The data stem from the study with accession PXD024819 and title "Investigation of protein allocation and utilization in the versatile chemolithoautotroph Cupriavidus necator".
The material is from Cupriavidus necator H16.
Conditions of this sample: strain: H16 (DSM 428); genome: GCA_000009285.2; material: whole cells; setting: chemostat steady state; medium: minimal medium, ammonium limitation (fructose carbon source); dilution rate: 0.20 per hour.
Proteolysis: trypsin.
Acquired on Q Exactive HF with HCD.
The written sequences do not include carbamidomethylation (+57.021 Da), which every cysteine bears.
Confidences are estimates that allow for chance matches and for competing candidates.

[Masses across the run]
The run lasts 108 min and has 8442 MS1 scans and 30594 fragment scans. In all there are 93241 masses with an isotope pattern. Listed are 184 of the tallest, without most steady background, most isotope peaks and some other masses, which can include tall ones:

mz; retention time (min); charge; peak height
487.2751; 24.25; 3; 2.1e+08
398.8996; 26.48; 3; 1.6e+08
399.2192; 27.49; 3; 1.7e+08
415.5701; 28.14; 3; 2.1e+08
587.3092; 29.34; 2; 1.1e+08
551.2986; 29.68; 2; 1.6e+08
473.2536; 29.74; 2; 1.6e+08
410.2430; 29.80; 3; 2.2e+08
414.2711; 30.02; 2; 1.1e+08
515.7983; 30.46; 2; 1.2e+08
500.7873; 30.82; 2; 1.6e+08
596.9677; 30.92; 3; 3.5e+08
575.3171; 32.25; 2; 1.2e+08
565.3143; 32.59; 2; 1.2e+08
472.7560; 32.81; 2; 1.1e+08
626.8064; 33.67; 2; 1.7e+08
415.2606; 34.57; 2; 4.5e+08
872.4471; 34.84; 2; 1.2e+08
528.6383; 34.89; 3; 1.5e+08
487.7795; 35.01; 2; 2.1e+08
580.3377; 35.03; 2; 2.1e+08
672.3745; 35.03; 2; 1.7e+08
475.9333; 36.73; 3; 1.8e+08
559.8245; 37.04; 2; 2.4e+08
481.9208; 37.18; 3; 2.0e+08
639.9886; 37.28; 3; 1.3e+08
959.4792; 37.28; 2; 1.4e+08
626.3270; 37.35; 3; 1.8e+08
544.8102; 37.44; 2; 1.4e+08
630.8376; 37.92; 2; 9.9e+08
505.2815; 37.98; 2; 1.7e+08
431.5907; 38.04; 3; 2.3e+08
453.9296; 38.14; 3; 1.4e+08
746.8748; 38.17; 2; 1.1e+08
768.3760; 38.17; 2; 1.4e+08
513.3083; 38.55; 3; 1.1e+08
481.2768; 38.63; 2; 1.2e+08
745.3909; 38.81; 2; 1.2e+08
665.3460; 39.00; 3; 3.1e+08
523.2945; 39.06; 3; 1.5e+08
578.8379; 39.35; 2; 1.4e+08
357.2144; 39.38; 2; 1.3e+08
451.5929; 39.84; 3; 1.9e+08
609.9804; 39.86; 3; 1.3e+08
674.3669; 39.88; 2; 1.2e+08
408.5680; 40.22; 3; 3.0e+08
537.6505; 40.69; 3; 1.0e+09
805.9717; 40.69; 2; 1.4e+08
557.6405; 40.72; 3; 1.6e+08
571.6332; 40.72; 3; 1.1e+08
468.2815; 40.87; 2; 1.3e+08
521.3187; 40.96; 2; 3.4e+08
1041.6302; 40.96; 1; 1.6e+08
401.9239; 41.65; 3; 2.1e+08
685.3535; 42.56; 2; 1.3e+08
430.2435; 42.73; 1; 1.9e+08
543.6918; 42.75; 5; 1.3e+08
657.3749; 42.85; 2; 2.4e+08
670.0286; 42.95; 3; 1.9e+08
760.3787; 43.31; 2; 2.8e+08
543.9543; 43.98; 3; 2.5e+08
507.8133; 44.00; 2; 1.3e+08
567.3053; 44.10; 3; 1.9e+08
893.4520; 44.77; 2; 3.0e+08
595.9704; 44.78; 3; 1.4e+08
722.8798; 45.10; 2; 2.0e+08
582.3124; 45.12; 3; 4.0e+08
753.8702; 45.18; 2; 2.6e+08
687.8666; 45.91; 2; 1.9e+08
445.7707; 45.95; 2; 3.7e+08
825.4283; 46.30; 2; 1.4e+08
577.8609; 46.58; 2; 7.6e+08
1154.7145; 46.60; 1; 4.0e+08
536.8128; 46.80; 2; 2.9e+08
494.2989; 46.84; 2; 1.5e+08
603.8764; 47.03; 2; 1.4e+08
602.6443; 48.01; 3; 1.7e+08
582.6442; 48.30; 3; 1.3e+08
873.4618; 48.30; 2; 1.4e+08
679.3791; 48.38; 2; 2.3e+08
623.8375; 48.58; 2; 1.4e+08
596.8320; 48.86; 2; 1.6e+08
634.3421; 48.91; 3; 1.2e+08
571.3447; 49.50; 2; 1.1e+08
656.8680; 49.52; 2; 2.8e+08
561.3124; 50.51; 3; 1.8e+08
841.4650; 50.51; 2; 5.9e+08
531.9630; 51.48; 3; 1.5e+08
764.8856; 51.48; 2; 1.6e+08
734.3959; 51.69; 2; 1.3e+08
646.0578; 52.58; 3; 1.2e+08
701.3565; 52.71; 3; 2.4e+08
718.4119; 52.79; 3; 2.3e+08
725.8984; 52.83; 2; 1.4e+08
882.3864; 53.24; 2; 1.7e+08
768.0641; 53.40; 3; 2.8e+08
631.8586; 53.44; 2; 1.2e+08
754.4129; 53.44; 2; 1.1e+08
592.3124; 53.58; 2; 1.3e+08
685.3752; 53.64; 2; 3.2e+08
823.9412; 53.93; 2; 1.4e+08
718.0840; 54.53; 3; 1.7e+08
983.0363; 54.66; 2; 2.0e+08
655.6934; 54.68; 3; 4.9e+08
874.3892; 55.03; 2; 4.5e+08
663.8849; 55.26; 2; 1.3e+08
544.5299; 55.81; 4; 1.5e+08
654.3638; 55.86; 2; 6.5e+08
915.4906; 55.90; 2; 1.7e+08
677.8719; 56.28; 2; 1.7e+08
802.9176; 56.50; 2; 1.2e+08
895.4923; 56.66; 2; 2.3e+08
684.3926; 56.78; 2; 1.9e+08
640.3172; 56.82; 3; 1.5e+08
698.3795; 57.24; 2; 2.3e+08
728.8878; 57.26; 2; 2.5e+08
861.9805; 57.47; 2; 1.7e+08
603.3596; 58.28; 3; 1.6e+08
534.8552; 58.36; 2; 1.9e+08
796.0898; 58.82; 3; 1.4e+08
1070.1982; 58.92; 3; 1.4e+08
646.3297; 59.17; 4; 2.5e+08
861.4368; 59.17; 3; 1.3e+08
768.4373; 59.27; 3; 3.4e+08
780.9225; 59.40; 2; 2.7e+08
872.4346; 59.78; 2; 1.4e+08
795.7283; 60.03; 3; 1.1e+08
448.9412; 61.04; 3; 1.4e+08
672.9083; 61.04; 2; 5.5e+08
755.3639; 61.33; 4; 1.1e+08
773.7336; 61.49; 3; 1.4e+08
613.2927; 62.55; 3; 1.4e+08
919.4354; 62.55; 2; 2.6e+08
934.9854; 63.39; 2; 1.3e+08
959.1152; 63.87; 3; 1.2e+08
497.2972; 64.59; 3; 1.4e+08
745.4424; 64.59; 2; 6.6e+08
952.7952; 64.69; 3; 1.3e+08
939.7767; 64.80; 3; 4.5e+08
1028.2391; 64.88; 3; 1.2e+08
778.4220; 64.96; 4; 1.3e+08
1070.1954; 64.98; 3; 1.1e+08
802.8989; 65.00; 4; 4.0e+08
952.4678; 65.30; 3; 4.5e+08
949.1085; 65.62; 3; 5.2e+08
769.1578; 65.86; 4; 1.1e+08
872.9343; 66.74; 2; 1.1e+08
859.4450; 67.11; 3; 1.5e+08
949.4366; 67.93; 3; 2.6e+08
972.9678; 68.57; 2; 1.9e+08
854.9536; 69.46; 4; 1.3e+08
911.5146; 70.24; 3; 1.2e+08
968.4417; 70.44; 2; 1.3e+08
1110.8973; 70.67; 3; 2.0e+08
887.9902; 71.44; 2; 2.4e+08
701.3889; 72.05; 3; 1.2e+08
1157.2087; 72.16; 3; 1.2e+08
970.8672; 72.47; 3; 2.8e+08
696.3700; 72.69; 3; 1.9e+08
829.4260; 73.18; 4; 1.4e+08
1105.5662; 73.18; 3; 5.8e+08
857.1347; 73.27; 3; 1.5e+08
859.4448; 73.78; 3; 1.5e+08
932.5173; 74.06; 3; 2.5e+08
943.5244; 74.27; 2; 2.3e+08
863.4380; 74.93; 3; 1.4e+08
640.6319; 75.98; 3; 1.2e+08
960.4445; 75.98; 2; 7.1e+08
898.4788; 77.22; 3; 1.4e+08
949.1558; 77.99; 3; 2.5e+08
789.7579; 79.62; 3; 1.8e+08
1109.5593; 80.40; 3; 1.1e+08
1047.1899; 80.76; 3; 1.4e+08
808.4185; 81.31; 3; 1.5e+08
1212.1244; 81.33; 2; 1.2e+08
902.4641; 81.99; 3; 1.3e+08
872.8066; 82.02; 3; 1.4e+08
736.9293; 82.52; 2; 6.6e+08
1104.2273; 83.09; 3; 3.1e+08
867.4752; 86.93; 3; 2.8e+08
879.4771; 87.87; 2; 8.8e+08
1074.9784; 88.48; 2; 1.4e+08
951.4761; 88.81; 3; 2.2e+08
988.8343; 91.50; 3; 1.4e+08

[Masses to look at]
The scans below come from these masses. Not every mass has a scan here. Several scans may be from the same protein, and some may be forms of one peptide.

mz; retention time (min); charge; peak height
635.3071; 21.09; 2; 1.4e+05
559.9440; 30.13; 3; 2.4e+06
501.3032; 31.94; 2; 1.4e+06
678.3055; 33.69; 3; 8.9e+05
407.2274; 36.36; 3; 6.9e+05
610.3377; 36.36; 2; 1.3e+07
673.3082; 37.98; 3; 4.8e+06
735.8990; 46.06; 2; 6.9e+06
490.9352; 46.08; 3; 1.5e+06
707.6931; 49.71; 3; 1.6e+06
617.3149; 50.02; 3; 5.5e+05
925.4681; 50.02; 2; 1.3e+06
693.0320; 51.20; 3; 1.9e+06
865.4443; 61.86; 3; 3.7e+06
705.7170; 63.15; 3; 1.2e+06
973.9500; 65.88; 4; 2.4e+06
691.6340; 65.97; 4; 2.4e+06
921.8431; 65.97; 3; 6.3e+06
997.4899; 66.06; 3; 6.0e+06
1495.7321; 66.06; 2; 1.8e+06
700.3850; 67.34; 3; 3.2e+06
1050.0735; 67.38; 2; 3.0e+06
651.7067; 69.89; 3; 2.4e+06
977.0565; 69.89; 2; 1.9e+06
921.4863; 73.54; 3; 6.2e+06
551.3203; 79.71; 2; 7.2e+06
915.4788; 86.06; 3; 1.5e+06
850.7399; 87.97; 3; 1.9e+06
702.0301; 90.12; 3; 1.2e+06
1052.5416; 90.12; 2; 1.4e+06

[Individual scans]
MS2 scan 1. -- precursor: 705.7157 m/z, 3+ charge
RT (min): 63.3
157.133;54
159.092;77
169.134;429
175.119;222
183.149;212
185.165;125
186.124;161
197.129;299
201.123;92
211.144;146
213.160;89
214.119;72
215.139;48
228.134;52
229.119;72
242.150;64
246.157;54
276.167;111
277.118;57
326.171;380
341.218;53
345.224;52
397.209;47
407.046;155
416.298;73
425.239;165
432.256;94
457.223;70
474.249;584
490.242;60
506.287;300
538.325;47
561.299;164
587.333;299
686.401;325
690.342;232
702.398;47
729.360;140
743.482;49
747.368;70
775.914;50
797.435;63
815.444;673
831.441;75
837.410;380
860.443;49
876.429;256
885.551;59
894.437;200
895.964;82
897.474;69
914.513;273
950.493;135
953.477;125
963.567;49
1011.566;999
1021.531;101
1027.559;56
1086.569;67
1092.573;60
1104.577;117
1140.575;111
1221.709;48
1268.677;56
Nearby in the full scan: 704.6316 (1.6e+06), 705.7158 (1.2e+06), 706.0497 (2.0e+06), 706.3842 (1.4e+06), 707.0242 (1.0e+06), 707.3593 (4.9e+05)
Possible sequences:
  LVQTM(ox)GTFPLPVEVIPMAR [0.99]
Source protein: Ribose-5-phosphate isomerase A (rpiA, Q0K980)
Marked peaks:
int(PV-CO): 169.134
y1: 175.119
int(PL-CO): 183.149
a2: 185.165
int(PV): 197.129
int(VE-CO): 201.123
int(PL): 211.144
b2: 213.160
int(VQ): 228.134
int(VE): 229.119
y2: 246.157
int(PVE): 326.171
b3: 341.218
b4-NH3: 425.239
y4-NH3: 457.223
y4: 474.249
y9(2+): 506.287
int(PVEVI): 538.325
y5: 587.333
y6: 686.401
b7-H2O: 729.360
b7: 747.368
y7-H2O: 797.435
y7: 815.444
b8-H2O: 876.429
b8: 894.437
y8: 914.513
y9: 1011.566
b10-H2O: 1086.569
b10: 1104.577
y11: 1221.709

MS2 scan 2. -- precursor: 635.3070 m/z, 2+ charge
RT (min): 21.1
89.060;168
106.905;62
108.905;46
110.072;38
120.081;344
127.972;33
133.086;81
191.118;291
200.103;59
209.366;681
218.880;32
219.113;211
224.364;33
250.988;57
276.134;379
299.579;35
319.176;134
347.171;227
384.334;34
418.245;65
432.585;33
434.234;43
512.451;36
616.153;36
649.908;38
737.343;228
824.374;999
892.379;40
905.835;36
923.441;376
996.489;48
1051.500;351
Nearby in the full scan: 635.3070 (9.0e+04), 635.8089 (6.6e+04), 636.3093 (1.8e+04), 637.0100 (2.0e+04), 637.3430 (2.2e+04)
Possible sequences:
  FAGAVSSSEASTR [0.99]
Source protein: Ribose-5-phosphate isomerase A (rpiA, Q0K980)
Marked peaks:
F immonium: 120.081
a2: 191.118
int(AGA): 200.103
b2: 219.113
b3: 276.134
a4: 319.176
b4: 347.171
y4: 434.234
y7: 737.343
y8: 824.374
y9: 923.441
y11: 1051.500

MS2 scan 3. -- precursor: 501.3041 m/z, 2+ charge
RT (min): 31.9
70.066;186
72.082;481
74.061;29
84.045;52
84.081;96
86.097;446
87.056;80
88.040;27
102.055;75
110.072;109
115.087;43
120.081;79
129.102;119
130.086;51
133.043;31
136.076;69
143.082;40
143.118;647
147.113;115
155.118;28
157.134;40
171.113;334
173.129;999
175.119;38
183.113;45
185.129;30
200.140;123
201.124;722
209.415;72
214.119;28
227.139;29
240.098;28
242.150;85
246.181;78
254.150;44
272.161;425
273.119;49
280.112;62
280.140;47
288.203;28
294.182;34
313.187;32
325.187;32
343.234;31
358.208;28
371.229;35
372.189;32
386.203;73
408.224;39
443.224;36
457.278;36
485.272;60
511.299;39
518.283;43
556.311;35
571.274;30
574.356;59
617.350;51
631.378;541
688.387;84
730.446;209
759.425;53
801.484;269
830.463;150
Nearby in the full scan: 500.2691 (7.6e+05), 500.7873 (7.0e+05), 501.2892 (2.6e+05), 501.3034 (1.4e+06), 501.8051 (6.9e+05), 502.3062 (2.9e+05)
Possible sequences:
  SLAVGGSAIVK [0.99]
Source protein: Aerobic-type carbon monoxide dehydrogenase homolog, large subunit (coxL1, Q0KEI3)
Marked peaks:
V immonium: 72.082
K-NH3 immonium: 84.081
L/I immonium: 86.097
y1-H2O: 129.102
y1-NH3: 130.086
y1: 147.113
int(LA-CO): 157.134
a2: 173.129
b2-H2O: 183.113
int(LA): 185.129
b2: 201.124
int(VGG): 214.119
y2: 246.181
b3-H2O: 254.150
b3: 272.161
int(GGSA): 273.119
a4: 343.234
b4: 371.229
a6: 457.278
b6: 485.272
y6: 574.356
y7: 631.378
y8: 730.446
y9: 801.484
Probable second peptide in the scan: AVAAAVEELK/2 at m/z 500.79, with b2 171.113, b3 242.150, b4 313.187, y4 518.283, y5 617.350, y6 688.387, y7 759.425, y8 830.463

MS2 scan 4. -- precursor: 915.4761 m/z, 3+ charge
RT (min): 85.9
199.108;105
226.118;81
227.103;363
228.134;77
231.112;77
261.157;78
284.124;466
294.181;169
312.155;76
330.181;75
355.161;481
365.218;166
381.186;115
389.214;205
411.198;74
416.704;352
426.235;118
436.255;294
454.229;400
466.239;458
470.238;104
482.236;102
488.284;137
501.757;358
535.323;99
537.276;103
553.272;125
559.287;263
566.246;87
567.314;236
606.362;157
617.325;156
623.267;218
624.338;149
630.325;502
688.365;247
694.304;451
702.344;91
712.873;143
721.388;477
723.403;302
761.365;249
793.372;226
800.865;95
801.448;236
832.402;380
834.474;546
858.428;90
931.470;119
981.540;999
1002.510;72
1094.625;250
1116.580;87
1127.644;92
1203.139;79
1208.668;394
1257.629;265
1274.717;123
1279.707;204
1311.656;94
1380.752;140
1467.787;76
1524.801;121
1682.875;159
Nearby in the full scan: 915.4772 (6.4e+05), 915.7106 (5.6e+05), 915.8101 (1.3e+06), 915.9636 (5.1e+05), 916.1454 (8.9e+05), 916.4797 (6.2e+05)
Possible sequences:
  (pyro)-QEVPEGAVLGVGTGSTANLFIDAVAAFK [0.99]
Source protein: Ribose-5-phosphate isomerase A (rpiA, Q0K980)
Marked peaks:
int(GAV): 228.134
int(PEG): 284.124
y2: 294.181
a3: 312.155
int(PEGA): 355.161
y3: 365.218
y4: 436.255
int(PEGAV): 454.229
int(NLFI): 488.284
y5: 535.323
b5: 566.246
int(PEGAVL): 567.314
y6: 606.362
b6: 623.267
b7: 694.304
y7: 721.388
b8: 793.372
y8: 834.474
y9: 981.540
y10: 1094.625
y25(2+): 1203.139
y11: 1208.668
y12: 1279.707
y13: 1380.752
y14: 1467.787
y15: 1524.801
y17: 1682.875

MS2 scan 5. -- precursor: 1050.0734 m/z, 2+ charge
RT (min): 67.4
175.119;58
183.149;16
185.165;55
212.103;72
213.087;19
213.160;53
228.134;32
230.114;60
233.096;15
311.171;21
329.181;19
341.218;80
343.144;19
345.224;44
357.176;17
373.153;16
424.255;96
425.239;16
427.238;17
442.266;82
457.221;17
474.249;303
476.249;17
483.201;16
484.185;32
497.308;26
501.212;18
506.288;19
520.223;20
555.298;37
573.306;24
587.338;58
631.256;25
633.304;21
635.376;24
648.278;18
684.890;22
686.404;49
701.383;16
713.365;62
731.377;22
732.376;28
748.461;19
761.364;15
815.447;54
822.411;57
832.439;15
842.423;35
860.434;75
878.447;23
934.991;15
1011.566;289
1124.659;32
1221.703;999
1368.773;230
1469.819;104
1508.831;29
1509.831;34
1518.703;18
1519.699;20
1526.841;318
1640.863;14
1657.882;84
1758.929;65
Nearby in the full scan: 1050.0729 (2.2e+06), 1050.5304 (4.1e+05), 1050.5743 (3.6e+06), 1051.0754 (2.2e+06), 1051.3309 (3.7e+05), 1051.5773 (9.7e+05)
Compared with scan 1, this peptide measures about 15.99 Da lighter. Shared peaks include scan 1's y1, y4, y5, y6, y7, y9, y9(2+) and y11. Moved by the same mass: that scan's b7 to 731.377, b8 to 878.447.
Possible sequences:
  LVQTMGTFPLPVEVIPMAR [0.99]
Source protein: Ribose-5-phosphate isomerase A (rpiA, Q0K980)
Marked peaks:
y1: 175.119
a2: 185.165
int(QT-H2O): 212.103
b2: 213.160
int(VQ): 228.134
int(QT): 230.114
int(TM): 233.096
int(VQT-H2O): 311.171
int(VQT): 329.181
b3: 341.218
b4-H2O: 424.255
b4-NH3: 425.239
b4: 442.266
y4-NH3: 457.221
y4: 474.249
y9(2+): 506.288
b5-H2O: 555.298
b5: 573.306
y5: 587.338
int(PLPVEV): 635.376
y12(2+): 684.890
y6: 686.404
b7-H2O: 713.365
b7: 731.377
y7: 815.447
b8-H2O: 860.434
b8: 878.447
y17-H2O(2+): 934.991
y9: 1011.566
y10: 1124.659
y11: 1221.703
y12: 1368.773
y13: 1469.819
y14-H2O: 1508.831
y14-H2O isotope: 1509.831
y14: 1526.841
y15-NH3: 1640.863
y15: 1657.882
y16: 1758.929

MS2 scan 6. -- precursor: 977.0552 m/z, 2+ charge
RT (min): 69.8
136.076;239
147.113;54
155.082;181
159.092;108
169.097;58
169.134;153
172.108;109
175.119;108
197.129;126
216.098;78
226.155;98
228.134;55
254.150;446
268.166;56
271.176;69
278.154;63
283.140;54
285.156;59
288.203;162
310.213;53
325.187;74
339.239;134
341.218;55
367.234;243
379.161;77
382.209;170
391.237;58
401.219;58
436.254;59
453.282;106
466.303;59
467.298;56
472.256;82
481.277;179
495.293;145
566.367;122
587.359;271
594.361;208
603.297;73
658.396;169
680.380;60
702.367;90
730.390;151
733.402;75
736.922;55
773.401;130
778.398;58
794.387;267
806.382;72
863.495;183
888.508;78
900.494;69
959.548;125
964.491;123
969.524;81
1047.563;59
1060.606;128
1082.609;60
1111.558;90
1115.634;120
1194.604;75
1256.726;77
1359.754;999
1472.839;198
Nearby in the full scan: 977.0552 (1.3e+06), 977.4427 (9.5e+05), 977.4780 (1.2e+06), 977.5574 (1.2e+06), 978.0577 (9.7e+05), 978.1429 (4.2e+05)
Possible sequences:
  VGAPGVLPFGVAMVAPVIMK [0.99]
Source protein: Acyl-CoA dehydrogenase (H16_A1067, Q0KCR3)
Marked peaks:
y1: 147.113
b3: 228.134
int(PGV): 254.150
int(VAP): 268.166
y2: 278.154
int(GAPG): 283.140
int(VLP): 310.213
b4: 325.187
int(PGVL): 367.234
b5: 382.209
y3: 391.237
int(PFGV): 401.219
a6: 453.282
int(PFGVA): 472.256
b6: 481.277
a7: 566.367
y5: 587.359
b7: 594.361
int(PFGVAM): 603.297
y6: 658.396
y13(2+): 680.380
y14(2+): 736.922
y17(2+): 863.495
y8: 888.508
y9: 959.548
y11: 1115.634
y13: 1359.754
y14: 1472.839

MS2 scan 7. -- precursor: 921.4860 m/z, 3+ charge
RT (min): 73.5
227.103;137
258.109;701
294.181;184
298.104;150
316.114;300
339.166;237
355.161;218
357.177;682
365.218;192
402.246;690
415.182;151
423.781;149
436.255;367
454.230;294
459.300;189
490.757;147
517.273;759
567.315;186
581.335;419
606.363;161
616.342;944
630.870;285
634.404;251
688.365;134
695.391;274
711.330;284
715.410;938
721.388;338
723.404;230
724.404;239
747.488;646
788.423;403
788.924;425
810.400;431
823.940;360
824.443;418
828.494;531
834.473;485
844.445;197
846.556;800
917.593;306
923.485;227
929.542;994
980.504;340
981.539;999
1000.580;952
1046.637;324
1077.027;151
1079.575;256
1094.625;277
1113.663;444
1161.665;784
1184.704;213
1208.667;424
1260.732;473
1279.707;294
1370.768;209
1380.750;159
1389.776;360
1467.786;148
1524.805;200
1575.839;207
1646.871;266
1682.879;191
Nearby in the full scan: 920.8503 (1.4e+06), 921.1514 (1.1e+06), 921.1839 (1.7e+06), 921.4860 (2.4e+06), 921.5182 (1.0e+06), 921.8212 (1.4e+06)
Possible sequences:
  QEVPEGAVLGVGTGSTANLFIDAVAAFK picked at isotope +1 [0.99]
Source protein: Ribose-5-phosphate isomerase A (rpiA, Q0K980)
Marked peaks:
b2: 258.109
y2: 294.181
b3-H2O: 339.166
int(PEGA): 355.161
b3: 357.177
y3: 365.218
y4: 436.255
b4: 454.230
int(PEGAVL): 567.315
y6: 606.363
b7: 711.330
y7: 721.388
b8: 810.400
y8: 834.473
b9: 923.485
b10: 980.504
y9: 981.539
b11: 1079.575
y10: 1094.625
y11: 1208.667
y12: 1279.707
y13: 1380.750
y14: 1467.786
y15: 1524.805
y17: 1682.879

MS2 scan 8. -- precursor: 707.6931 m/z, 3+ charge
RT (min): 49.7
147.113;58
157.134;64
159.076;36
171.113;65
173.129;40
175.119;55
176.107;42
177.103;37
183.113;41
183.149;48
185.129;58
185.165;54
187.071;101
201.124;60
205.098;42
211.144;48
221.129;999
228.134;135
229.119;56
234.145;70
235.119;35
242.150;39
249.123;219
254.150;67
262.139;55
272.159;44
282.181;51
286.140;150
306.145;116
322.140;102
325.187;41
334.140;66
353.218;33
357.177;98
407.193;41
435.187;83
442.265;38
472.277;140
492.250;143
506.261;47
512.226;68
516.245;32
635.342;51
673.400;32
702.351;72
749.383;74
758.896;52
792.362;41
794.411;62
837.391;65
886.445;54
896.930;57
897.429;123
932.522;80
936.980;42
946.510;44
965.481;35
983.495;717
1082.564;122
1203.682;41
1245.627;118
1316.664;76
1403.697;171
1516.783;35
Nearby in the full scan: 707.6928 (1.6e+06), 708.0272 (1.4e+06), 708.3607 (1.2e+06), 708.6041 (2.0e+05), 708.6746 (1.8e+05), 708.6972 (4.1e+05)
Possible sequences:
  TFGEVALSAYVPHNYPLDK [0.99]
Source protein: Aerobic-type carbon monoxide dehydrogenase homolog, large subunit (coxL1, Q0KEI3)
Marked peaks:
y1: 147.113
int(AL-CO): 157.134
int(SA): 159.076
int(VA): 171.113
int(LS-CO): 173.129
int(FG-CO): 177.103
int(LS-H2O): 183.113
int(PL-CO): 183.149
int(AL): 185.129
int(GE): 187.071
int(LS): 201.124
int(FG): 205.098
int(PL): 211.144
a2: 221.129
int(EV): 229.119
int(PH): 235.119
b2: 249.123
int(ALS-H2O): 254.150
y2: 262.139
int(ALS): 272.159
int(GEV): 286.140
b3: 306.145
int(SAY): 322.140
int(FGE): 334.140
int(GEVA): 357.177
a4: 407.193
b4: 435.187
y4: 472.277
y8(2+): 492.250
int(PHNY): 512.226
b5-H2O: 516.245
y5: 635.342
y12(2+): 702.351
y6: 749.383
y13(2+): 758.896
y14(2+): 794.411
y7: 886.445
y17(2+): 936.980
y8-H2O: 965.481
y8: 983.495
y9: 1082.564
y10: 1245.627
y11: 1316.664
y12: 1403.697
y13: 1516.783

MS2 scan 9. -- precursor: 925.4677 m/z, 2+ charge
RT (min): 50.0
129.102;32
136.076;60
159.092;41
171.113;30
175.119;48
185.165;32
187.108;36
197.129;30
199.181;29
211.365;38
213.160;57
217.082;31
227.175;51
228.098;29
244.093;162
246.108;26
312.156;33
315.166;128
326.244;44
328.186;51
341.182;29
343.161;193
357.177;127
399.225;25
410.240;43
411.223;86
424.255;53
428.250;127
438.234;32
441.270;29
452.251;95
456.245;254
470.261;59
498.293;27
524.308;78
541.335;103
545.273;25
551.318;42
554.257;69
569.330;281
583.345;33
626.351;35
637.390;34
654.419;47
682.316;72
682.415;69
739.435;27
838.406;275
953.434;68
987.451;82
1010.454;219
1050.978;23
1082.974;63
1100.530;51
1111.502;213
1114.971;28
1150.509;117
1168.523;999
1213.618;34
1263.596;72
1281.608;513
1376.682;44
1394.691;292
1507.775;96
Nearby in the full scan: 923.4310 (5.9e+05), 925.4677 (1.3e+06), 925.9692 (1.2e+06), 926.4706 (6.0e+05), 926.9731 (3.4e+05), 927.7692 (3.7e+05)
Possible sequences:
  GADVLLLGTGDGVQRTDY [0.99]
Source protein: Ribose-5-phosphate isomerase A (rpiA, Q0K980)
Marked peaks:
Y immonium: 136.076
int(LG): 171.113
int(VL-CO): 185.165
int(LL-CO): 199.181
int(VL): 213.160
int(TD): 217.082
int(LL): 227.175
b3: 244.093
a4: 315.166
int(VLL): 326.244
int(DVL): 328.186
b4: 343.161
int(ADVL): 399.225
a5: 428.250
b5-H2O: 438.234
int(DVLL): 441.270
b5: 456.245
a6: 541.335
b6-H2O: 551.318
y4: 554.257
b6: 569.330
a7: 654.419
y5: 682.316
b7: 682.415
b8: 739.435
y7: 838.406
y8: 953.434
y9: 1010.454
y10: 1111.502
y11-H2O: 1150.509
y11: 1168.523
y12-H2O: 1263.596
y12: 1281.608
y13-H2O: 1376.682
y13: 1394.691
y14: 1507.775

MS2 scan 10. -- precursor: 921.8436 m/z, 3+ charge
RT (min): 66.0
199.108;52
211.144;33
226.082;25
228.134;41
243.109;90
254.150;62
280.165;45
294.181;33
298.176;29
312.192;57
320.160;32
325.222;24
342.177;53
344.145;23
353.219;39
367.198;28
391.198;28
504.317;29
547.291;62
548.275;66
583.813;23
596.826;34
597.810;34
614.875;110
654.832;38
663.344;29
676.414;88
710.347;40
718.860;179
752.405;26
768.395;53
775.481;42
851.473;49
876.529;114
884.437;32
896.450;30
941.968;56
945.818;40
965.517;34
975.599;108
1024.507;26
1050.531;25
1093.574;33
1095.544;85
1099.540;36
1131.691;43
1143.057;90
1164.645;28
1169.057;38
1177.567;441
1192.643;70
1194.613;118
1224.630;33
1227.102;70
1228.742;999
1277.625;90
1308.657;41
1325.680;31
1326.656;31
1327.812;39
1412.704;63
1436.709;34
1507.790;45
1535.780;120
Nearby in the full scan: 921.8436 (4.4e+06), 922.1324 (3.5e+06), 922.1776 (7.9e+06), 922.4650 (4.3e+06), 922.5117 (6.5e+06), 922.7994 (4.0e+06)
Possible sequences:
  IDDPRGLEQAVNQVPGVVTVGLFALR [0.99]
Source protein: Ribose-5-phosphate isomerase A (rpiA, Q0K980)
Marked peaks:
int(QV): 228.134
int(NQ): 243.109
int(VPG): 254.150
int(VNQ): 342.177
b3: 344.145
int(VPGV): 353.219
b10(2+): 548.275
b11(2+): 597.810
y12(2+): 614.875
b12(2+): 654.832
y6: 676.414
b13-NH3(2+): 710.347
b13(2+): 718.860
b14(2+): 768.395
y7: 775.481
y8: 876.529
b8: 896.450
y9: 975.599
b9: 1024.507
b10: 1095.544
y11: 1131.691
b11: 1194.613
y12: 1228.742
b12: 1308.657
y13: 1327.812
b13: 1436.709
a14: 1507.790
b14: 1535.780

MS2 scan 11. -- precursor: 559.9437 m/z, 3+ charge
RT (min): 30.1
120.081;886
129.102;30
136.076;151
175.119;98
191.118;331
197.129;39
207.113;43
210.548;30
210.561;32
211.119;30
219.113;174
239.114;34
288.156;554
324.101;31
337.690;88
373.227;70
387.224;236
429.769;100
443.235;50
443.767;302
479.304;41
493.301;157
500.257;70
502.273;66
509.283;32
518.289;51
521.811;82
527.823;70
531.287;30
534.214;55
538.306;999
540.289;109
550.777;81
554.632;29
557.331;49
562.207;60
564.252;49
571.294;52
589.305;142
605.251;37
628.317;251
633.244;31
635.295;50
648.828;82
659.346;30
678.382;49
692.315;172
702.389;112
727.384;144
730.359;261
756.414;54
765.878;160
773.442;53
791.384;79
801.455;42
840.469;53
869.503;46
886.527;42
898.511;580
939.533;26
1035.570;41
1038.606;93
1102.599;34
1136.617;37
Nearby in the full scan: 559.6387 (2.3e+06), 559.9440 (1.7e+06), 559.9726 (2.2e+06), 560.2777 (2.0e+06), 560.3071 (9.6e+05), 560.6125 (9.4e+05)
Possible sequences: no confident match

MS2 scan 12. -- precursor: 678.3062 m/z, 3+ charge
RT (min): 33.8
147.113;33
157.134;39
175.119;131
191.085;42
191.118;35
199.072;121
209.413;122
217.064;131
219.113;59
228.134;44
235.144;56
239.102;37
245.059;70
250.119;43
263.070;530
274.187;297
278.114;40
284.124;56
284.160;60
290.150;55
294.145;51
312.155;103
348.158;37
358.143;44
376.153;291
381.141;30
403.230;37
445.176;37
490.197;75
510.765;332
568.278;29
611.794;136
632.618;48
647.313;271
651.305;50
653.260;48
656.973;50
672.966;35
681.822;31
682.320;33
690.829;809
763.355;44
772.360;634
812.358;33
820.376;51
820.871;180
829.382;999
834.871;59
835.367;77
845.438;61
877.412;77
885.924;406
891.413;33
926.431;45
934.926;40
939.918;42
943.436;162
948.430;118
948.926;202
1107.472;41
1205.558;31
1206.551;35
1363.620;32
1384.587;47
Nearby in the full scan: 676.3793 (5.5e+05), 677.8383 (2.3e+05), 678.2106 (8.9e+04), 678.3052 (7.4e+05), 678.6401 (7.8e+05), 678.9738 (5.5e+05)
Possible sequences:
  M(ox)DLNYSASDNAFREEVR [0.99]
Source protein: Acyl-CoA dehydrogenase (H16_A1067, Q0KCR3)
Marked peaks:
y1: 175.119
int(AF-CO): 191.118
b2-CH4SO: 199.072
int(AF): 219.113
int(LN): 228.134
b2-H2O: 245.059
int(NY-CO): 250.119
b2: 263.070
y2: 274.187
int(NY): 278.114
b3-CH4SO: 312.155
a3: 348.158
b3-H2O: 358.143
b3: 376.153
y3: 403.230
b4: 490.197
y8(2+): 510.765
y9(2+): 568.278
y10(2+): 611.794
y11(2+): 647.313
b5: 653.260
prec-CH4SO(3+): 656.973
y12-H2O(2+): 681.822
y12-NH3(2+): 682.320
y12(2+): 690.829
y13-H2O(2+): 763.355
y13(2+): 772.360
y14-H2O(2+): 820.376
y14-NH3(2+): 820.871
y14(2+): 829.382
y15-NH3(2+): 877.412
y15(2+): 885.924
y16-NH3(2+): 934.926
y16(2+): 943.436
y10-NH3: 1205.558
y10-NH3 isotope: 1206.551
y12-NH3: 1363.620

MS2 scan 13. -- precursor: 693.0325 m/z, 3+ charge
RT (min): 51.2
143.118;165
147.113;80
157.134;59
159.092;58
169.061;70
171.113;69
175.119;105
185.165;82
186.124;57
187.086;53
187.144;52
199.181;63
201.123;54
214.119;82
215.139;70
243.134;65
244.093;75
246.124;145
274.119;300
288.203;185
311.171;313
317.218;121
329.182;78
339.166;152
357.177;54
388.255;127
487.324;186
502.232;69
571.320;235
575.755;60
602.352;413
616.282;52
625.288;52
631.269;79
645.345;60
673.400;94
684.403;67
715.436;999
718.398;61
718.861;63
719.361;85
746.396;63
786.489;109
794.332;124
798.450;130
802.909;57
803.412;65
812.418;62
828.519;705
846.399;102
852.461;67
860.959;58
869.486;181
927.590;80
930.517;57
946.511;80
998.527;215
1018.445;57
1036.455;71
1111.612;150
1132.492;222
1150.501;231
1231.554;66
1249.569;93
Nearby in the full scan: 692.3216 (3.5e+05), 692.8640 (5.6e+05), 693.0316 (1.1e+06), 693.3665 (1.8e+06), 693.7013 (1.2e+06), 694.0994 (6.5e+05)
Possible sequences:
  EGGIYKTDN(deam)GNVILDVAGLK [0.95]
Source protein: Ribose-5-phosphate isomerase A (rpiA, Q0K980)
Marked peaks:
int(GI-CO): 143.118
y1: 147.113
b2-H2O: 169.061
int(GI): 171.113
int(NV-CO): 186.124
int(NV): 214.119
b3: 244.093
y3: 317.218
a4: 329.182
b4-H2O: 339.166
b4: 357.177
y4: 388.255
y5: 487.324
b5-H2O: 502.232
b11(2+): 575.755
y6: 602.352
b12-H2O(2+): 616.282
b12(2+): 625.288
y7: 715.436
y8: 828.519
b8-H2O: 846.399
y16(2+): 860.959
y9: 927.590
b10-H2O: 1018.445
b10: 1036.455
b11-H2O: 1132.492
b11: 1150.501
b12-H2O: 1231.554
b12: 1249.569

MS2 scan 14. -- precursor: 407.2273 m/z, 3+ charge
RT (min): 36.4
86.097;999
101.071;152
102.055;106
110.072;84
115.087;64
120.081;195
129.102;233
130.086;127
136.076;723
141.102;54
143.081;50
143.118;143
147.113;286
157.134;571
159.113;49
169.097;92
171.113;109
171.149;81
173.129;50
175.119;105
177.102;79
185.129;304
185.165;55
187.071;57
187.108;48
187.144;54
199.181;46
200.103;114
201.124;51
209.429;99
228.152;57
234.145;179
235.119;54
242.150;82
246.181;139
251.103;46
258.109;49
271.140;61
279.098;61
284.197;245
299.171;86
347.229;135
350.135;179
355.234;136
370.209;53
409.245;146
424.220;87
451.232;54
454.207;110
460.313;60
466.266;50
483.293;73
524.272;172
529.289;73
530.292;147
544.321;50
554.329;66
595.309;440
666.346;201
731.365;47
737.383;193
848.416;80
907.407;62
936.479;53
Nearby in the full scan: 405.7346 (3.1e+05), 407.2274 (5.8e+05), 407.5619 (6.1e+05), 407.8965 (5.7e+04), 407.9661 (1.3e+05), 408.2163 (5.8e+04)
Possible sequences:
  ALVAQAAADYVK [0.99]
Source protein: Ribose-5-phosphate isomerase A (rpiA, Q0K980)
Marked peaks:
L/I immonium: 86.097
Q immonium: 101.071
int(AA-CO): 115.087
y1-H2O: 129.102
y1-NH3: 130.086
Y immonium: 136.076
int(AA): 143.081
int(VA-CO): 143.118
y1: 147.113
a2: 157.134
int(VA): 171.113
b2: 185.129
int(AD): 187.071
int(AQ): 200.103
y2: 246.181
int(DY-CO): 251.103
int(AAD): 258.109
int(AQA): 271.140
int(DY): 279.098
b3: 284.197
int(VAQ): 299.171
int(ADY): 350.135
b4: 355.234
int(VAQA): 370.209
y3: 409.245
y8-H2O(2+): 424.220
b5-NH3: 466.266
b5: 483.293
y4: 524.272
b6: 554.329
y5: 595.309
y6: 666.346
y7: 737.383
y8-NH3: 848.416
y9: 936.479

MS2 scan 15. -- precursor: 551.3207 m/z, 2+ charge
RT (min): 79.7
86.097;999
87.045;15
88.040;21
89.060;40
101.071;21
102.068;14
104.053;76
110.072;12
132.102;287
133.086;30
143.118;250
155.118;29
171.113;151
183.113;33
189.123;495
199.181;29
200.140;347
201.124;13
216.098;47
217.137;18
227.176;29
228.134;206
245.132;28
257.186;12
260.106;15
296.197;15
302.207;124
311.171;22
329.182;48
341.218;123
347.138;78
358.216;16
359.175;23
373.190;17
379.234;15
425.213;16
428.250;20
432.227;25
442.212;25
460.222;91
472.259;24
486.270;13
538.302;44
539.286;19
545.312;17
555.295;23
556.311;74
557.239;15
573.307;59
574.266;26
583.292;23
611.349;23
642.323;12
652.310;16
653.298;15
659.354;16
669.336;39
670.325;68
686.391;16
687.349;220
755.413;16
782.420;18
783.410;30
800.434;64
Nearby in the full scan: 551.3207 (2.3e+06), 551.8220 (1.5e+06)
Possible sequences:
  NIISQMILGL [0.99]
Source protein: Acyl-CoA dehydrogenase (H16_A1067, Q0KCR3)
Marked peaks:
L/I immonium: 86.097
Q immonium: 101.071
M immonium: 104.053
y1: 132.102
y2-H2O: 171.113
int(IS-H2O): 183.113
y2: 189.123
int(II-CO): 199.181
a2: 200.140
int(IS): 201.124
int(SQ): 216.098
int(MI-CO): 217.137
int(II): 227.176
b2: 228.134
int(MI): 245.132
int(QM): 260.106
y3: 302.207
int(ISQ-H2O): 311.171
int(ISQ): 329.182
b3: 341.218
int(SQM): 347.138
int(MIL): 358.216
int(QMI): 373.190
b4: 428.250
int(ISQM): 460.222
b5-H2O: 538.302
b5-NH3: 539.286
b5: 556.311
a6: 659.354
b6-H2O: 669.336
b6-NH3: 670.325
b6: 687.349
b7-H2O: 782.420
b7-NH3: 783.410
b7: 800.434

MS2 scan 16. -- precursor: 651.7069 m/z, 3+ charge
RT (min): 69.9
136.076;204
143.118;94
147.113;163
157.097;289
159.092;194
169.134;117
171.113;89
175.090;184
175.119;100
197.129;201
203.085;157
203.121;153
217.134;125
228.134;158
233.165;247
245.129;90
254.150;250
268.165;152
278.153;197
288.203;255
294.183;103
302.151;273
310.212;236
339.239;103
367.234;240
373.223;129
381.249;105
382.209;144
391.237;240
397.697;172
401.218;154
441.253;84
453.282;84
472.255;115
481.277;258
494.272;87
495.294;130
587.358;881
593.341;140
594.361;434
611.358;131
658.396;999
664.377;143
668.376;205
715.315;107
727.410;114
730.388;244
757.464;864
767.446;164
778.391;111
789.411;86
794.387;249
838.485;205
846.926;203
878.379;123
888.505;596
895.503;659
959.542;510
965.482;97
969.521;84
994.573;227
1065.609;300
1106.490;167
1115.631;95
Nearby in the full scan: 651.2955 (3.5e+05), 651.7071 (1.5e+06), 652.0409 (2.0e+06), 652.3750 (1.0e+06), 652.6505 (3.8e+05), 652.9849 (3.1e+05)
The same neutral mass as scan 6, in a different charge state and at about the same time. Recurring here: that scan's y1, y2, y3, y5, y6, y8, y9 and y11.
Possible sequences:
  VGAPGVLPFGVAMVAPVIMK [0.99]
Source protein: Acyl-CoA dehydrogenase (H16_A1067, Q0KCR3)
Marked peaks:
int(VA-CO): 143.118
y1: 147.113
b2: 157.097
int(PV-CO): 169.134
int(VA): 171.113
int(AM-CO): 175.090
int(PV): 197.129
int(AM): 203.085
int(PF-CO): 217.134
b3: 228.134
int(PF): 245.129
int(PGV): 254.150
int(VAP): 268.165
y2: 278.153
y5(2+): 294.183
int(PFG): 302.151
int(VLP): 310.212
int(PGVL): 367.234
int(APVI): 381.249
b5: 382.209
y3: 391.237
int(PFGV): 401.218
int(PVIM): 441.253
a6: 453.282
int(PFGVA): 472.255
b6: 481.277
y5: 587.358
b7: 594.361
int(PGVLPF): 611.358
y6: 658.396
y7: 757.464
b9: 838.485
y8: 888.505
b10: 895.503
y9: 959.542
b11: 994.573
b12: 1065.609
y11: 1115.631

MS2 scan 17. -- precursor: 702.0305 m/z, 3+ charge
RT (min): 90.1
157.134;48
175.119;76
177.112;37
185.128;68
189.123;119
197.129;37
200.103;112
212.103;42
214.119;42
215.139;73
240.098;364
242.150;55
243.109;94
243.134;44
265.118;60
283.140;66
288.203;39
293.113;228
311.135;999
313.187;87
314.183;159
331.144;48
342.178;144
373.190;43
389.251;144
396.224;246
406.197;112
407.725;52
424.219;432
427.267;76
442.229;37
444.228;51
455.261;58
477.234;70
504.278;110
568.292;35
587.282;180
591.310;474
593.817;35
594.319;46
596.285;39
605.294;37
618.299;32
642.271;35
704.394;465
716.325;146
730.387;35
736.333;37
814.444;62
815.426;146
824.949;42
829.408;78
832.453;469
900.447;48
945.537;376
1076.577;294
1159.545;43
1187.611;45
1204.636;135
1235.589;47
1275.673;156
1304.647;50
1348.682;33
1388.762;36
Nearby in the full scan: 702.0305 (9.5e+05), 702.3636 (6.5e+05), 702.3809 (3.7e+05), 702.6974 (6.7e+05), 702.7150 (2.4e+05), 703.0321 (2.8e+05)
Possible sequences:
  (pyro)-QQALYEIAQMLQLSDTLR [0.99]
Source protein: Ribonuclease 3 (rnc, Q0K8N3)
Marked peaks:
int(AL-CO): 157.134
y1: 175.119
int(AL): 185.128
int(TL-H2O): 197.129
int(QA): 200.103
a2: 212.103
int(TL): 215.139
b2: 240.098
int(LQ): 242.150
int(EI): 243.134
int(YE-CO): 265.118
a3: 283.140
y2: 288.203
int(YE): 293.113
b3: 311.135
int(QAL): 313.187
int(AQM): 331.144
int(QML): 373.190
y3: 389.251
a4: 396.224
int(LYE): 406.197
y7-H2O(2+): 407.725
b4: 424.219
int(EIAQ): 442.229
int(IAQM): 444.228
int(ALYE): 477.234
y4: 504.278
b5: 587.282
y5: 591.310
y10-H2O(2+): 593.817
y10-H2O(2+) isotope: 594.319
y6: 704.394
b6: 716.325
y7-H2O: 814.444
y7-NH3: 815.426
b7: 829.408
y7: 832.453
b8: 900.447
y8: 945.537
y9: 1076.577
b10: 1159.545
y10-NH3: 1187.611
y10: 1204.636
y11: 1275.673
y12: 1388.762

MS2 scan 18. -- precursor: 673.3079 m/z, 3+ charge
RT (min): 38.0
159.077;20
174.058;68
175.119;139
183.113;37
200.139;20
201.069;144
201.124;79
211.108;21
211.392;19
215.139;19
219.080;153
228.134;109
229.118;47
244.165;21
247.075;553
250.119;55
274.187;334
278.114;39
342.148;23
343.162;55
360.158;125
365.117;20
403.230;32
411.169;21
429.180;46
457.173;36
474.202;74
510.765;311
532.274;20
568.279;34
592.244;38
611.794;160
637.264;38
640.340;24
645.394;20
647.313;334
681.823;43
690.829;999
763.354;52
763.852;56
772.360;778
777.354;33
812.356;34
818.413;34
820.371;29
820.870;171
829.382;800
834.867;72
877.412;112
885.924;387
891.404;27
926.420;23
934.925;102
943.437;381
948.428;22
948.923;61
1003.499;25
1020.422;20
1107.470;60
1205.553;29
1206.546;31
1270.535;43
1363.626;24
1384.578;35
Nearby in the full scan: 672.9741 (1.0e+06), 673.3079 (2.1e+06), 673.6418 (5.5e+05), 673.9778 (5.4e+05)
Possible sequences:
  MDLNYSASDNAFREEVR picked at isotope +1 [0.99]
Source protein: Acyl-CoA dehydrogenase (H16_A1067, Q0KCR3)
Marked peaks:
int(SA): 159.077
y1: 175.119
int(LN-CO): 200.139
int(DL-CO): 201.124
a2: 219.080
int(LN): 228.134
int(DL): 229.118
b2: 247.075
int(NY-CO): 250.119
y2: 274.187
int(NY): 278.114
b3-H2O: 342.148
int(DLN): 343.162
b3: 360.158
y3: 403.230
b4-NH3: 457.173
b4: 474.202
y8(2+): 510.765
y4: 532.274
y9(2+): 568.279
y10(2+): 611.794
b5: 637.264
y11(2+): 647.313
y12-H2O(2+): 681.823
y12(2+): 690.829
y13-H2O(2+): 763.354
y13-NH3(2+): 763.852
y13(2+): 772.360
y6-NH3: 818.413
y14-H2O(2+): 820.371
y14-NH3(2+): 820.870
y14(2+): 829.382
y15-NH3(2+): 877.412
y15(2+): 885.924
y16-NH3(2+): 934.925
y16(2+): 943.437
y8-NH3: 1003.499
y10-NH3: 1205.553
y10-NH3 isotope: 1206.546
y12-NH3: 1363.626

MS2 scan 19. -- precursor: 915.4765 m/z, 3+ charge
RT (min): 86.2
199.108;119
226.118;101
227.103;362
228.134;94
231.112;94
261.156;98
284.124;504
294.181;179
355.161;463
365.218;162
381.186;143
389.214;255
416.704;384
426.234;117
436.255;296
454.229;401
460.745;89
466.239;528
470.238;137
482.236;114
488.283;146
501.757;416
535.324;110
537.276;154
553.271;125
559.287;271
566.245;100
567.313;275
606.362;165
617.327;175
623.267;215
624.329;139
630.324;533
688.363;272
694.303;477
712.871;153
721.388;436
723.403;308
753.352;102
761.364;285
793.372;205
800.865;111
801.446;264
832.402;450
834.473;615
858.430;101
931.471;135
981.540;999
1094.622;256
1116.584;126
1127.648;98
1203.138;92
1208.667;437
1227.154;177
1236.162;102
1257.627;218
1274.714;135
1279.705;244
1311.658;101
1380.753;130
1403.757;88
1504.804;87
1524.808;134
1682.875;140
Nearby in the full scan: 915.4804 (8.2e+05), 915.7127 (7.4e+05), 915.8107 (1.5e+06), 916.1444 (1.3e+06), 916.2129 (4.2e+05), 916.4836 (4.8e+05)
Same precursor as scan 4 and at about the same time. The peaks in common include that scan's y9, y10, y11, y12, y13, y15, y17 and y25(2+).
Possible sequences:
  (pyro)-QEVPEGAVLGVGTGSTANLFIDAVAAFK [0.99]
Source protein: Ribose-5-phosphate isomerase A (rpiA, Q0K980)
Marked peaks:
int(GAV): 228.134
int(PEG): 284.124
y2: 294.181
int(PEGA): 355.161
y3: 365.218
y4: 436.255
int(PEGAV): 454.229
int(NLFI): 488.283
y5: 535.324
b5: 566.245
int(PEGAVL): 567.313
y6: 606.362
b6: 623.267
b7: 694.303
y7: 721.388
b8: 793.372
y8: 834.473
y9: 981.540
y10: 1094.622
y25(2+): 1203.138
y11: 1208.667
y12: 1279.705
y13: 1380.753
y15: 1524.808
y17: 1682.875

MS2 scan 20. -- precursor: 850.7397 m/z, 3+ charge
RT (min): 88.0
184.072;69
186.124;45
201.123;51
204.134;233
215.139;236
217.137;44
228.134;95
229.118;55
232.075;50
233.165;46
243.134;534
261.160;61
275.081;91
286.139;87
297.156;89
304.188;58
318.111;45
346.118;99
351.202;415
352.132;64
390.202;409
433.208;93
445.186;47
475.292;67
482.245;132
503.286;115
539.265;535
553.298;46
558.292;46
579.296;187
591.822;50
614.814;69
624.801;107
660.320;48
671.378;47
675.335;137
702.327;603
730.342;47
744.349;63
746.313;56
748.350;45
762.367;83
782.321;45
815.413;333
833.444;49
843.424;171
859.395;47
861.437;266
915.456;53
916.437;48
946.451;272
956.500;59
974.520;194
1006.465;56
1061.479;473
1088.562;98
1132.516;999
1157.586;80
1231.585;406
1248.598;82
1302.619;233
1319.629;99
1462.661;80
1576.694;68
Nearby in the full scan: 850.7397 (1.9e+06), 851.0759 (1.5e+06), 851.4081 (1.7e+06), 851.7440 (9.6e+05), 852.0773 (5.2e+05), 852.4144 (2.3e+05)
Possible sequences:
  LEFLGDSVLNCAVADMLYGMFGK [0.99]
Source protein: Ribonuclease 3 (rnc, Q0K8N3)
Marked peaks:
y2-H2O: 186.124
y2: 204.134
a2: 215.139
int(LN): 228.134
int(CA): 232.075
int(FL-CO): 233.165
b2: 243.134
int(FL): 261.160
int(NC): 275.081
int(LGD): 286.139
int(ADM): 318.111
int(NCA): 346.118
y3: 351.202
int(YGM): 352.132
b3: 390.202
int(FLGD): 433.208
int(NCAV): 445.186
a4: 475.292
y4: 482.245
b4: 503.286
y5: 539.265
b6: 675.335
y6: 702.327
b7-H2O: 744.349
b7: 762.367
y7: 815.413
a8: 833.444
b8-H2O: 843.424
b8: 861.437
y8: 946.451
b9-H2O: 956.500
b9: 974.520
y9: 1061.479
b10: 1088.562
y10: 1132.516
y11: 1231.585
b11: 1248.598
y12: 1302.619
b12: 1319.629
y13: 1462.661
y14: 1576.694

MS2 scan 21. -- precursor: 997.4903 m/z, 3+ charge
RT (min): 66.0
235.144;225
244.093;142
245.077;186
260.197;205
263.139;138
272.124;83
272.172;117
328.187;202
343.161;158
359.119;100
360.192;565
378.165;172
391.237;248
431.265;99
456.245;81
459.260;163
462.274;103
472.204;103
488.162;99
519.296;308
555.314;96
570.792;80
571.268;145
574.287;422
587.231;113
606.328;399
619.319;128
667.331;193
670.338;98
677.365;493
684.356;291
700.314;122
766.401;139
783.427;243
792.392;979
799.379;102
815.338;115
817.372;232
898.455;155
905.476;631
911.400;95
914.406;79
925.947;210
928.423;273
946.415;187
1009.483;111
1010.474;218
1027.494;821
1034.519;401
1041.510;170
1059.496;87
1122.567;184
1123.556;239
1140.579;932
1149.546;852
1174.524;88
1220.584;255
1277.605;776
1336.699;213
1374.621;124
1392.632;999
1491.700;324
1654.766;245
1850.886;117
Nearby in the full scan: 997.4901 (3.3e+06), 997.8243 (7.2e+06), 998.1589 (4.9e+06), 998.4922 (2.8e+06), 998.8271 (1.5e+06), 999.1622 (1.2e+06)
Possible sequences:
  VLDLNEVDEIPVYVDGADEIDASGAMIK [0.99]
Source protein: Ribose-5-phosphate isomerase A (rpiA, Q0K980)
Marked peaks:
int(VY-CO): 235.144
int(NE): 244.093
int(DE): 245.077
y2: 260.197
int(VY): 263.139
int(VDG): 272.124
b3: 328.187
int(DLN): 343.161
int(DGAD): 359.119
int(PVY): 360.192
int(YVD): 378.165
y3: 391.237
int(LDLN): 456.245
int(PVYV): 459.260
y4: 462.274
int(DLNE): 472.204
y5: 519.296
b5: 555.314
int(PVYVD): 574.287
y6: 606.328
b6-NH3: 667.331
y7: 677.365
b6: 684.356
b7-NH3: 766.401
b7: 783.427
y8: 792.392
b8: 898.455
y9: 905.476
y18(2+): 925.947
b9-H2O: 1009.483
b9-NH3: 1010.474
b9: 1027.494
y10: 1034.519
b10-H2O: 1122.567
b10-NH3: 1123.556
b10: 1140.579
y11: 1149.546
y12: 1220.584
y13: 1277.605
b12: 1336.699
y14-H2O: 1374.621
y14: 1392.632
y15: 1491.700
y16: 1654.766
y18: 1850.886

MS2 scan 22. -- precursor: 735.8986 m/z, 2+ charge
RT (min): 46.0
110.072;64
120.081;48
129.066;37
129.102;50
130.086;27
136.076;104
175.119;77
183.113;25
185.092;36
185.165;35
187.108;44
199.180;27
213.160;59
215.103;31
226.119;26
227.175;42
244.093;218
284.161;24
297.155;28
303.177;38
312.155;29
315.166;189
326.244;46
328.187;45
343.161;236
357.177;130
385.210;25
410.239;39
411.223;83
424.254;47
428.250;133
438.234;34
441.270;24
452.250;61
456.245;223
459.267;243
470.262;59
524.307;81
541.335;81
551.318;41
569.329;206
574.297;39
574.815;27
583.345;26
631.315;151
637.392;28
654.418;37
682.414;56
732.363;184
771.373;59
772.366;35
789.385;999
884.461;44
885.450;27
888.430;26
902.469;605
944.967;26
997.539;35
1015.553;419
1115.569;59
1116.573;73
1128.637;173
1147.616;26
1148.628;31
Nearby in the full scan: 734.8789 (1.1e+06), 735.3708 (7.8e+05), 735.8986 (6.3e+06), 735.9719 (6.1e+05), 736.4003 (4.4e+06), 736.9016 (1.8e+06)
Compared with scan 9, the neutral mass is about 379.14 Da lighter. Shared peaks include scan 9's b3, b4, b5, b6 and b7. Shifted by that mass: that scan's y4 to 175.119 (y1 here), y5 to 303.177 (y2 here), y7 to 459.267 (y4 here), y8 to 574.297 (y5 here), y9 to 631.315 (y6 here).
Possible sequences:
  GADVLLLGTGDGVQR [0.99]
Source protein: Ribose-5-phosphate isomerase A (rpiA, Q0K980)
Marked peaks:
b2: 129.066
y1: 175.119
int(VL-CO): 185.165
int(DV-CO): 187.108
int(LL-CO): 199.180
int(VL): 213.160
int(DV): 215.103
int(LL): 227.175
b3: 244.093
y2: 303.177
a4: 315.166
int(VLL): 326.244
int(DVL): 328.187
b4: 343.161
a5: 428.250
b5-H2O: 438.234
int(DVLL): 441.270
b5: 456.245
y4: 459.267
a6: 541.335
b6-H2O: 551.318
b6: 569.329
y5: 574.297
y6: 631.315
a7: 654.418
b7: 682.414
y7: 732.363
y8-H2O: 771.373
y8-NH3: 772.366
y8: 789.385
y9-H2O: 884.461
y9-NH3: 885.450
y9: 902.469
y10-H2O: 997.539
y10: 1015.553
y11: 1128.637

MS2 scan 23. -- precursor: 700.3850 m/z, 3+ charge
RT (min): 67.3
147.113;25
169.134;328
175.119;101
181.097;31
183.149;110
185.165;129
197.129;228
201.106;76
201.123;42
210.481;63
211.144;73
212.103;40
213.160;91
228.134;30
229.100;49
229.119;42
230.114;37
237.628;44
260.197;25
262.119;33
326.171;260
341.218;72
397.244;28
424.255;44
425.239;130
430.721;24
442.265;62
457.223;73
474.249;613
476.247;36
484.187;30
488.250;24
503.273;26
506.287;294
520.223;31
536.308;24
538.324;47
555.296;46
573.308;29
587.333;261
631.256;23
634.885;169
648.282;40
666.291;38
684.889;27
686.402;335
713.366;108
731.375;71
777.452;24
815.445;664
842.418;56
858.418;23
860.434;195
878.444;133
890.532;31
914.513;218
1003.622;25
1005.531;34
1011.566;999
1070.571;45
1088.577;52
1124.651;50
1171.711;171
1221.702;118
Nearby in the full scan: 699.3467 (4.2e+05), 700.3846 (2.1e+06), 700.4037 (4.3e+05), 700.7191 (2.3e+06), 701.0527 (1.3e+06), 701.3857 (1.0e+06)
The same neutral mass as scan 5, in a different charge state and at about the same time. The peaks in common include that scan's y5, y6, y7, y9, y9(2+), y10, y11 and y12(2+).
Possible sequences:
  LVQTMGTFPLPVEVIPMAR [0.99]
Source protein: Ribose-5-phosphate isomerase A (rpiA, Q0K980)
Marked peaks:
int(PV-CO): 169.134
y1: 175.119
int(PL-CO): 183.149
a2: 185.165
int(PV): 197.129
int(PM-CO): 201.106
int(VE-CO): 201.123
int(PL): 211.144
int(QT-H2O): 212.103
b2: 213.160
int(VQ): 228.134
int(PM): 229.100
int(VE): 229.119
int(QT): 230.114
y4(2+): 237.628
int(PVE): 326.171
b3: 341.218
b4-H2O: 424.255
b4-NH3: 425.239
b4: 442.265
y4-NH3: 457.223
y4: 474.249
y9(2+): 506.287
int(PLPVE): 536.308
int(PVEVI): 538.324
b5-H2O: 555.296
b5: 573.308
y5: 587.333
y12(2+): 684.889
y6: 686.402
b7-H2O: 713.366
b7: 731.375
y7: 815.445
b8-H2O: 860.434
b8: 878.444
y8: 914.513
y9: 1011.566
b10-H2O: 1070.571
b10: 1088.577
y10: 1124.651
y11: 1221.702

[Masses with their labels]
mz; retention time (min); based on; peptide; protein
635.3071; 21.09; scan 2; FAGAVSSSEASTR; rpiA
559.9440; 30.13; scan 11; unassigned; -
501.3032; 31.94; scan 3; SLAVGGSAIVK; coxL1
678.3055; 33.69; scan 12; M(ox)DLNYSASDNAFREEVR; Acyl-CoA dehydrogenase (Q0KCR3)
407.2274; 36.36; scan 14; ALVAQAAADYVK; rpiA
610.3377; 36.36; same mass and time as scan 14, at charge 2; ALVAQAAADYVK; rpiA
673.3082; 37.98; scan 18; MDLNYSASDNAFREEVR picked at isotope +1; Acyl-CoA dehydrogenase (Q0KCR3)
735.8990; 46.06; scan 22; GADVLLLGTGDGVQR; rpiA
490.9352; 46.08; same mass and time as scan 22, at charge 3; GADVLLLGTGDGVQR; rpiA
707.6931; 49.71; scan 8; TFGEVALSAYVPHNYPLDK; coxL1
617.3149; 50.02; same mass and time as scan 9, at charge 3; GADVLLLGTGDGVQRTDY; rpiA
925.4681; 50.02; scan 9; GADVLLLGTGDGVQRTDY; rpiA
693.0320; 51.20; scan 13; EGGIYKTDN(deam)GNVILDVAGLK; rpiA
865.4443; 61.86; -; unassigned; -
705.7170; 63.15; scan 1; LVQTM(ox)GTFPLPVEVIPMAR; rpiA
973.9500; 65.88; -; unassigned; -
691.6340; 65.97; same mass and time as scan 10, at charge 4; IDDPRGLEQAVNQVPGVVTVGLFALR; rpiA
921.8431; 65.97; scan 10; IDDPRGLEQAVNQVPGVVTVGLFALR; rpiA
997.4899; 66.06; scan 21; VLDLNEVDEIPVYVDGADEIDASGAMIK; rpiA
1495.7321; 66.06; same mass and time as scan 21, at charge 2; VLDLNEVDEIPVYVDGADEIDASGAMIK; rpiA
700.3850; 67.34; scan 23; LVQTMGTFPLPVEVIPMAR; rpiA
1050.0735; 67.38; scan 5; LVQTMGTFPLPVEVIPMAR; rpiA
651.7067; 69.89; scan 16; VGAPGVLPFGVAMVAPVIMK; Acyl-CoA dehydrogenase (Q0KCR3)
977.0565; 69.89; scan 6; VGAPGVLPFGVAMVAPVIMK; Acyl-CoA dehydrogenase (Q0KCR3)
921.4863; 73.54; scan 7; QEVPEGAVLGVGTGSTANLFIDAVAAFK picked at isotope +1; rpiA
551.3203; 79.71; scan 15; NIISQMILGL; Acyl-CoA dehydrogenase (Q0KCR3)
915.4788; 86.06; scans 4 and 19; (pyro)-QEVPEGAVLGVGTGSTANLFIDAVAAFK; rpiA
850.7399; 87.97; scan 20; LEFLGDSVLNCAVADMLYGMFGK; rnc
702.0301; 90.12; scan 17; (pyro)-QQALYEIAQMLQLSDTLR; rnc
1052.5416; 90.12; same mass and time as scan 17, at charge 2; (pyro)-QQALYEIAQMLQLSDTLR; rnc

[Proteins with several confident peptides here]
- Scans 1, 2, 4, 5, 7, 9, 10, 13, 14, 19, 21, 22 and 23: 9 peptides of Ribose-5-phosphate isomerase A (rpiA, Q0K980). These scans cover residues 8-47, 50-62, 71-98, 126-144 and 165-228 of its 228 residues.
- Scans 3 and 8: 2 peptides of Aerobic-type carbon monoxide dehydrogenase homolog, large subunit (coxL1, Q0KEI3). These scans cover residues 552-562 and 603-621 of its 791 residues.
- Scans 6, 12, 15, 16 and 18: 3 peptides of Acyl-CoA dehydrogenase (H16_A1067, Q0KCR3). These scans cover residues 1-17, 84-103 and 391-400 of its 400 residues.
- Scans 17 and 20: 2 peptides of Ribonuclease 3 (rnc, Q0K8N3). These scans cover residues 37-59 and 75-92 of its 256 residues.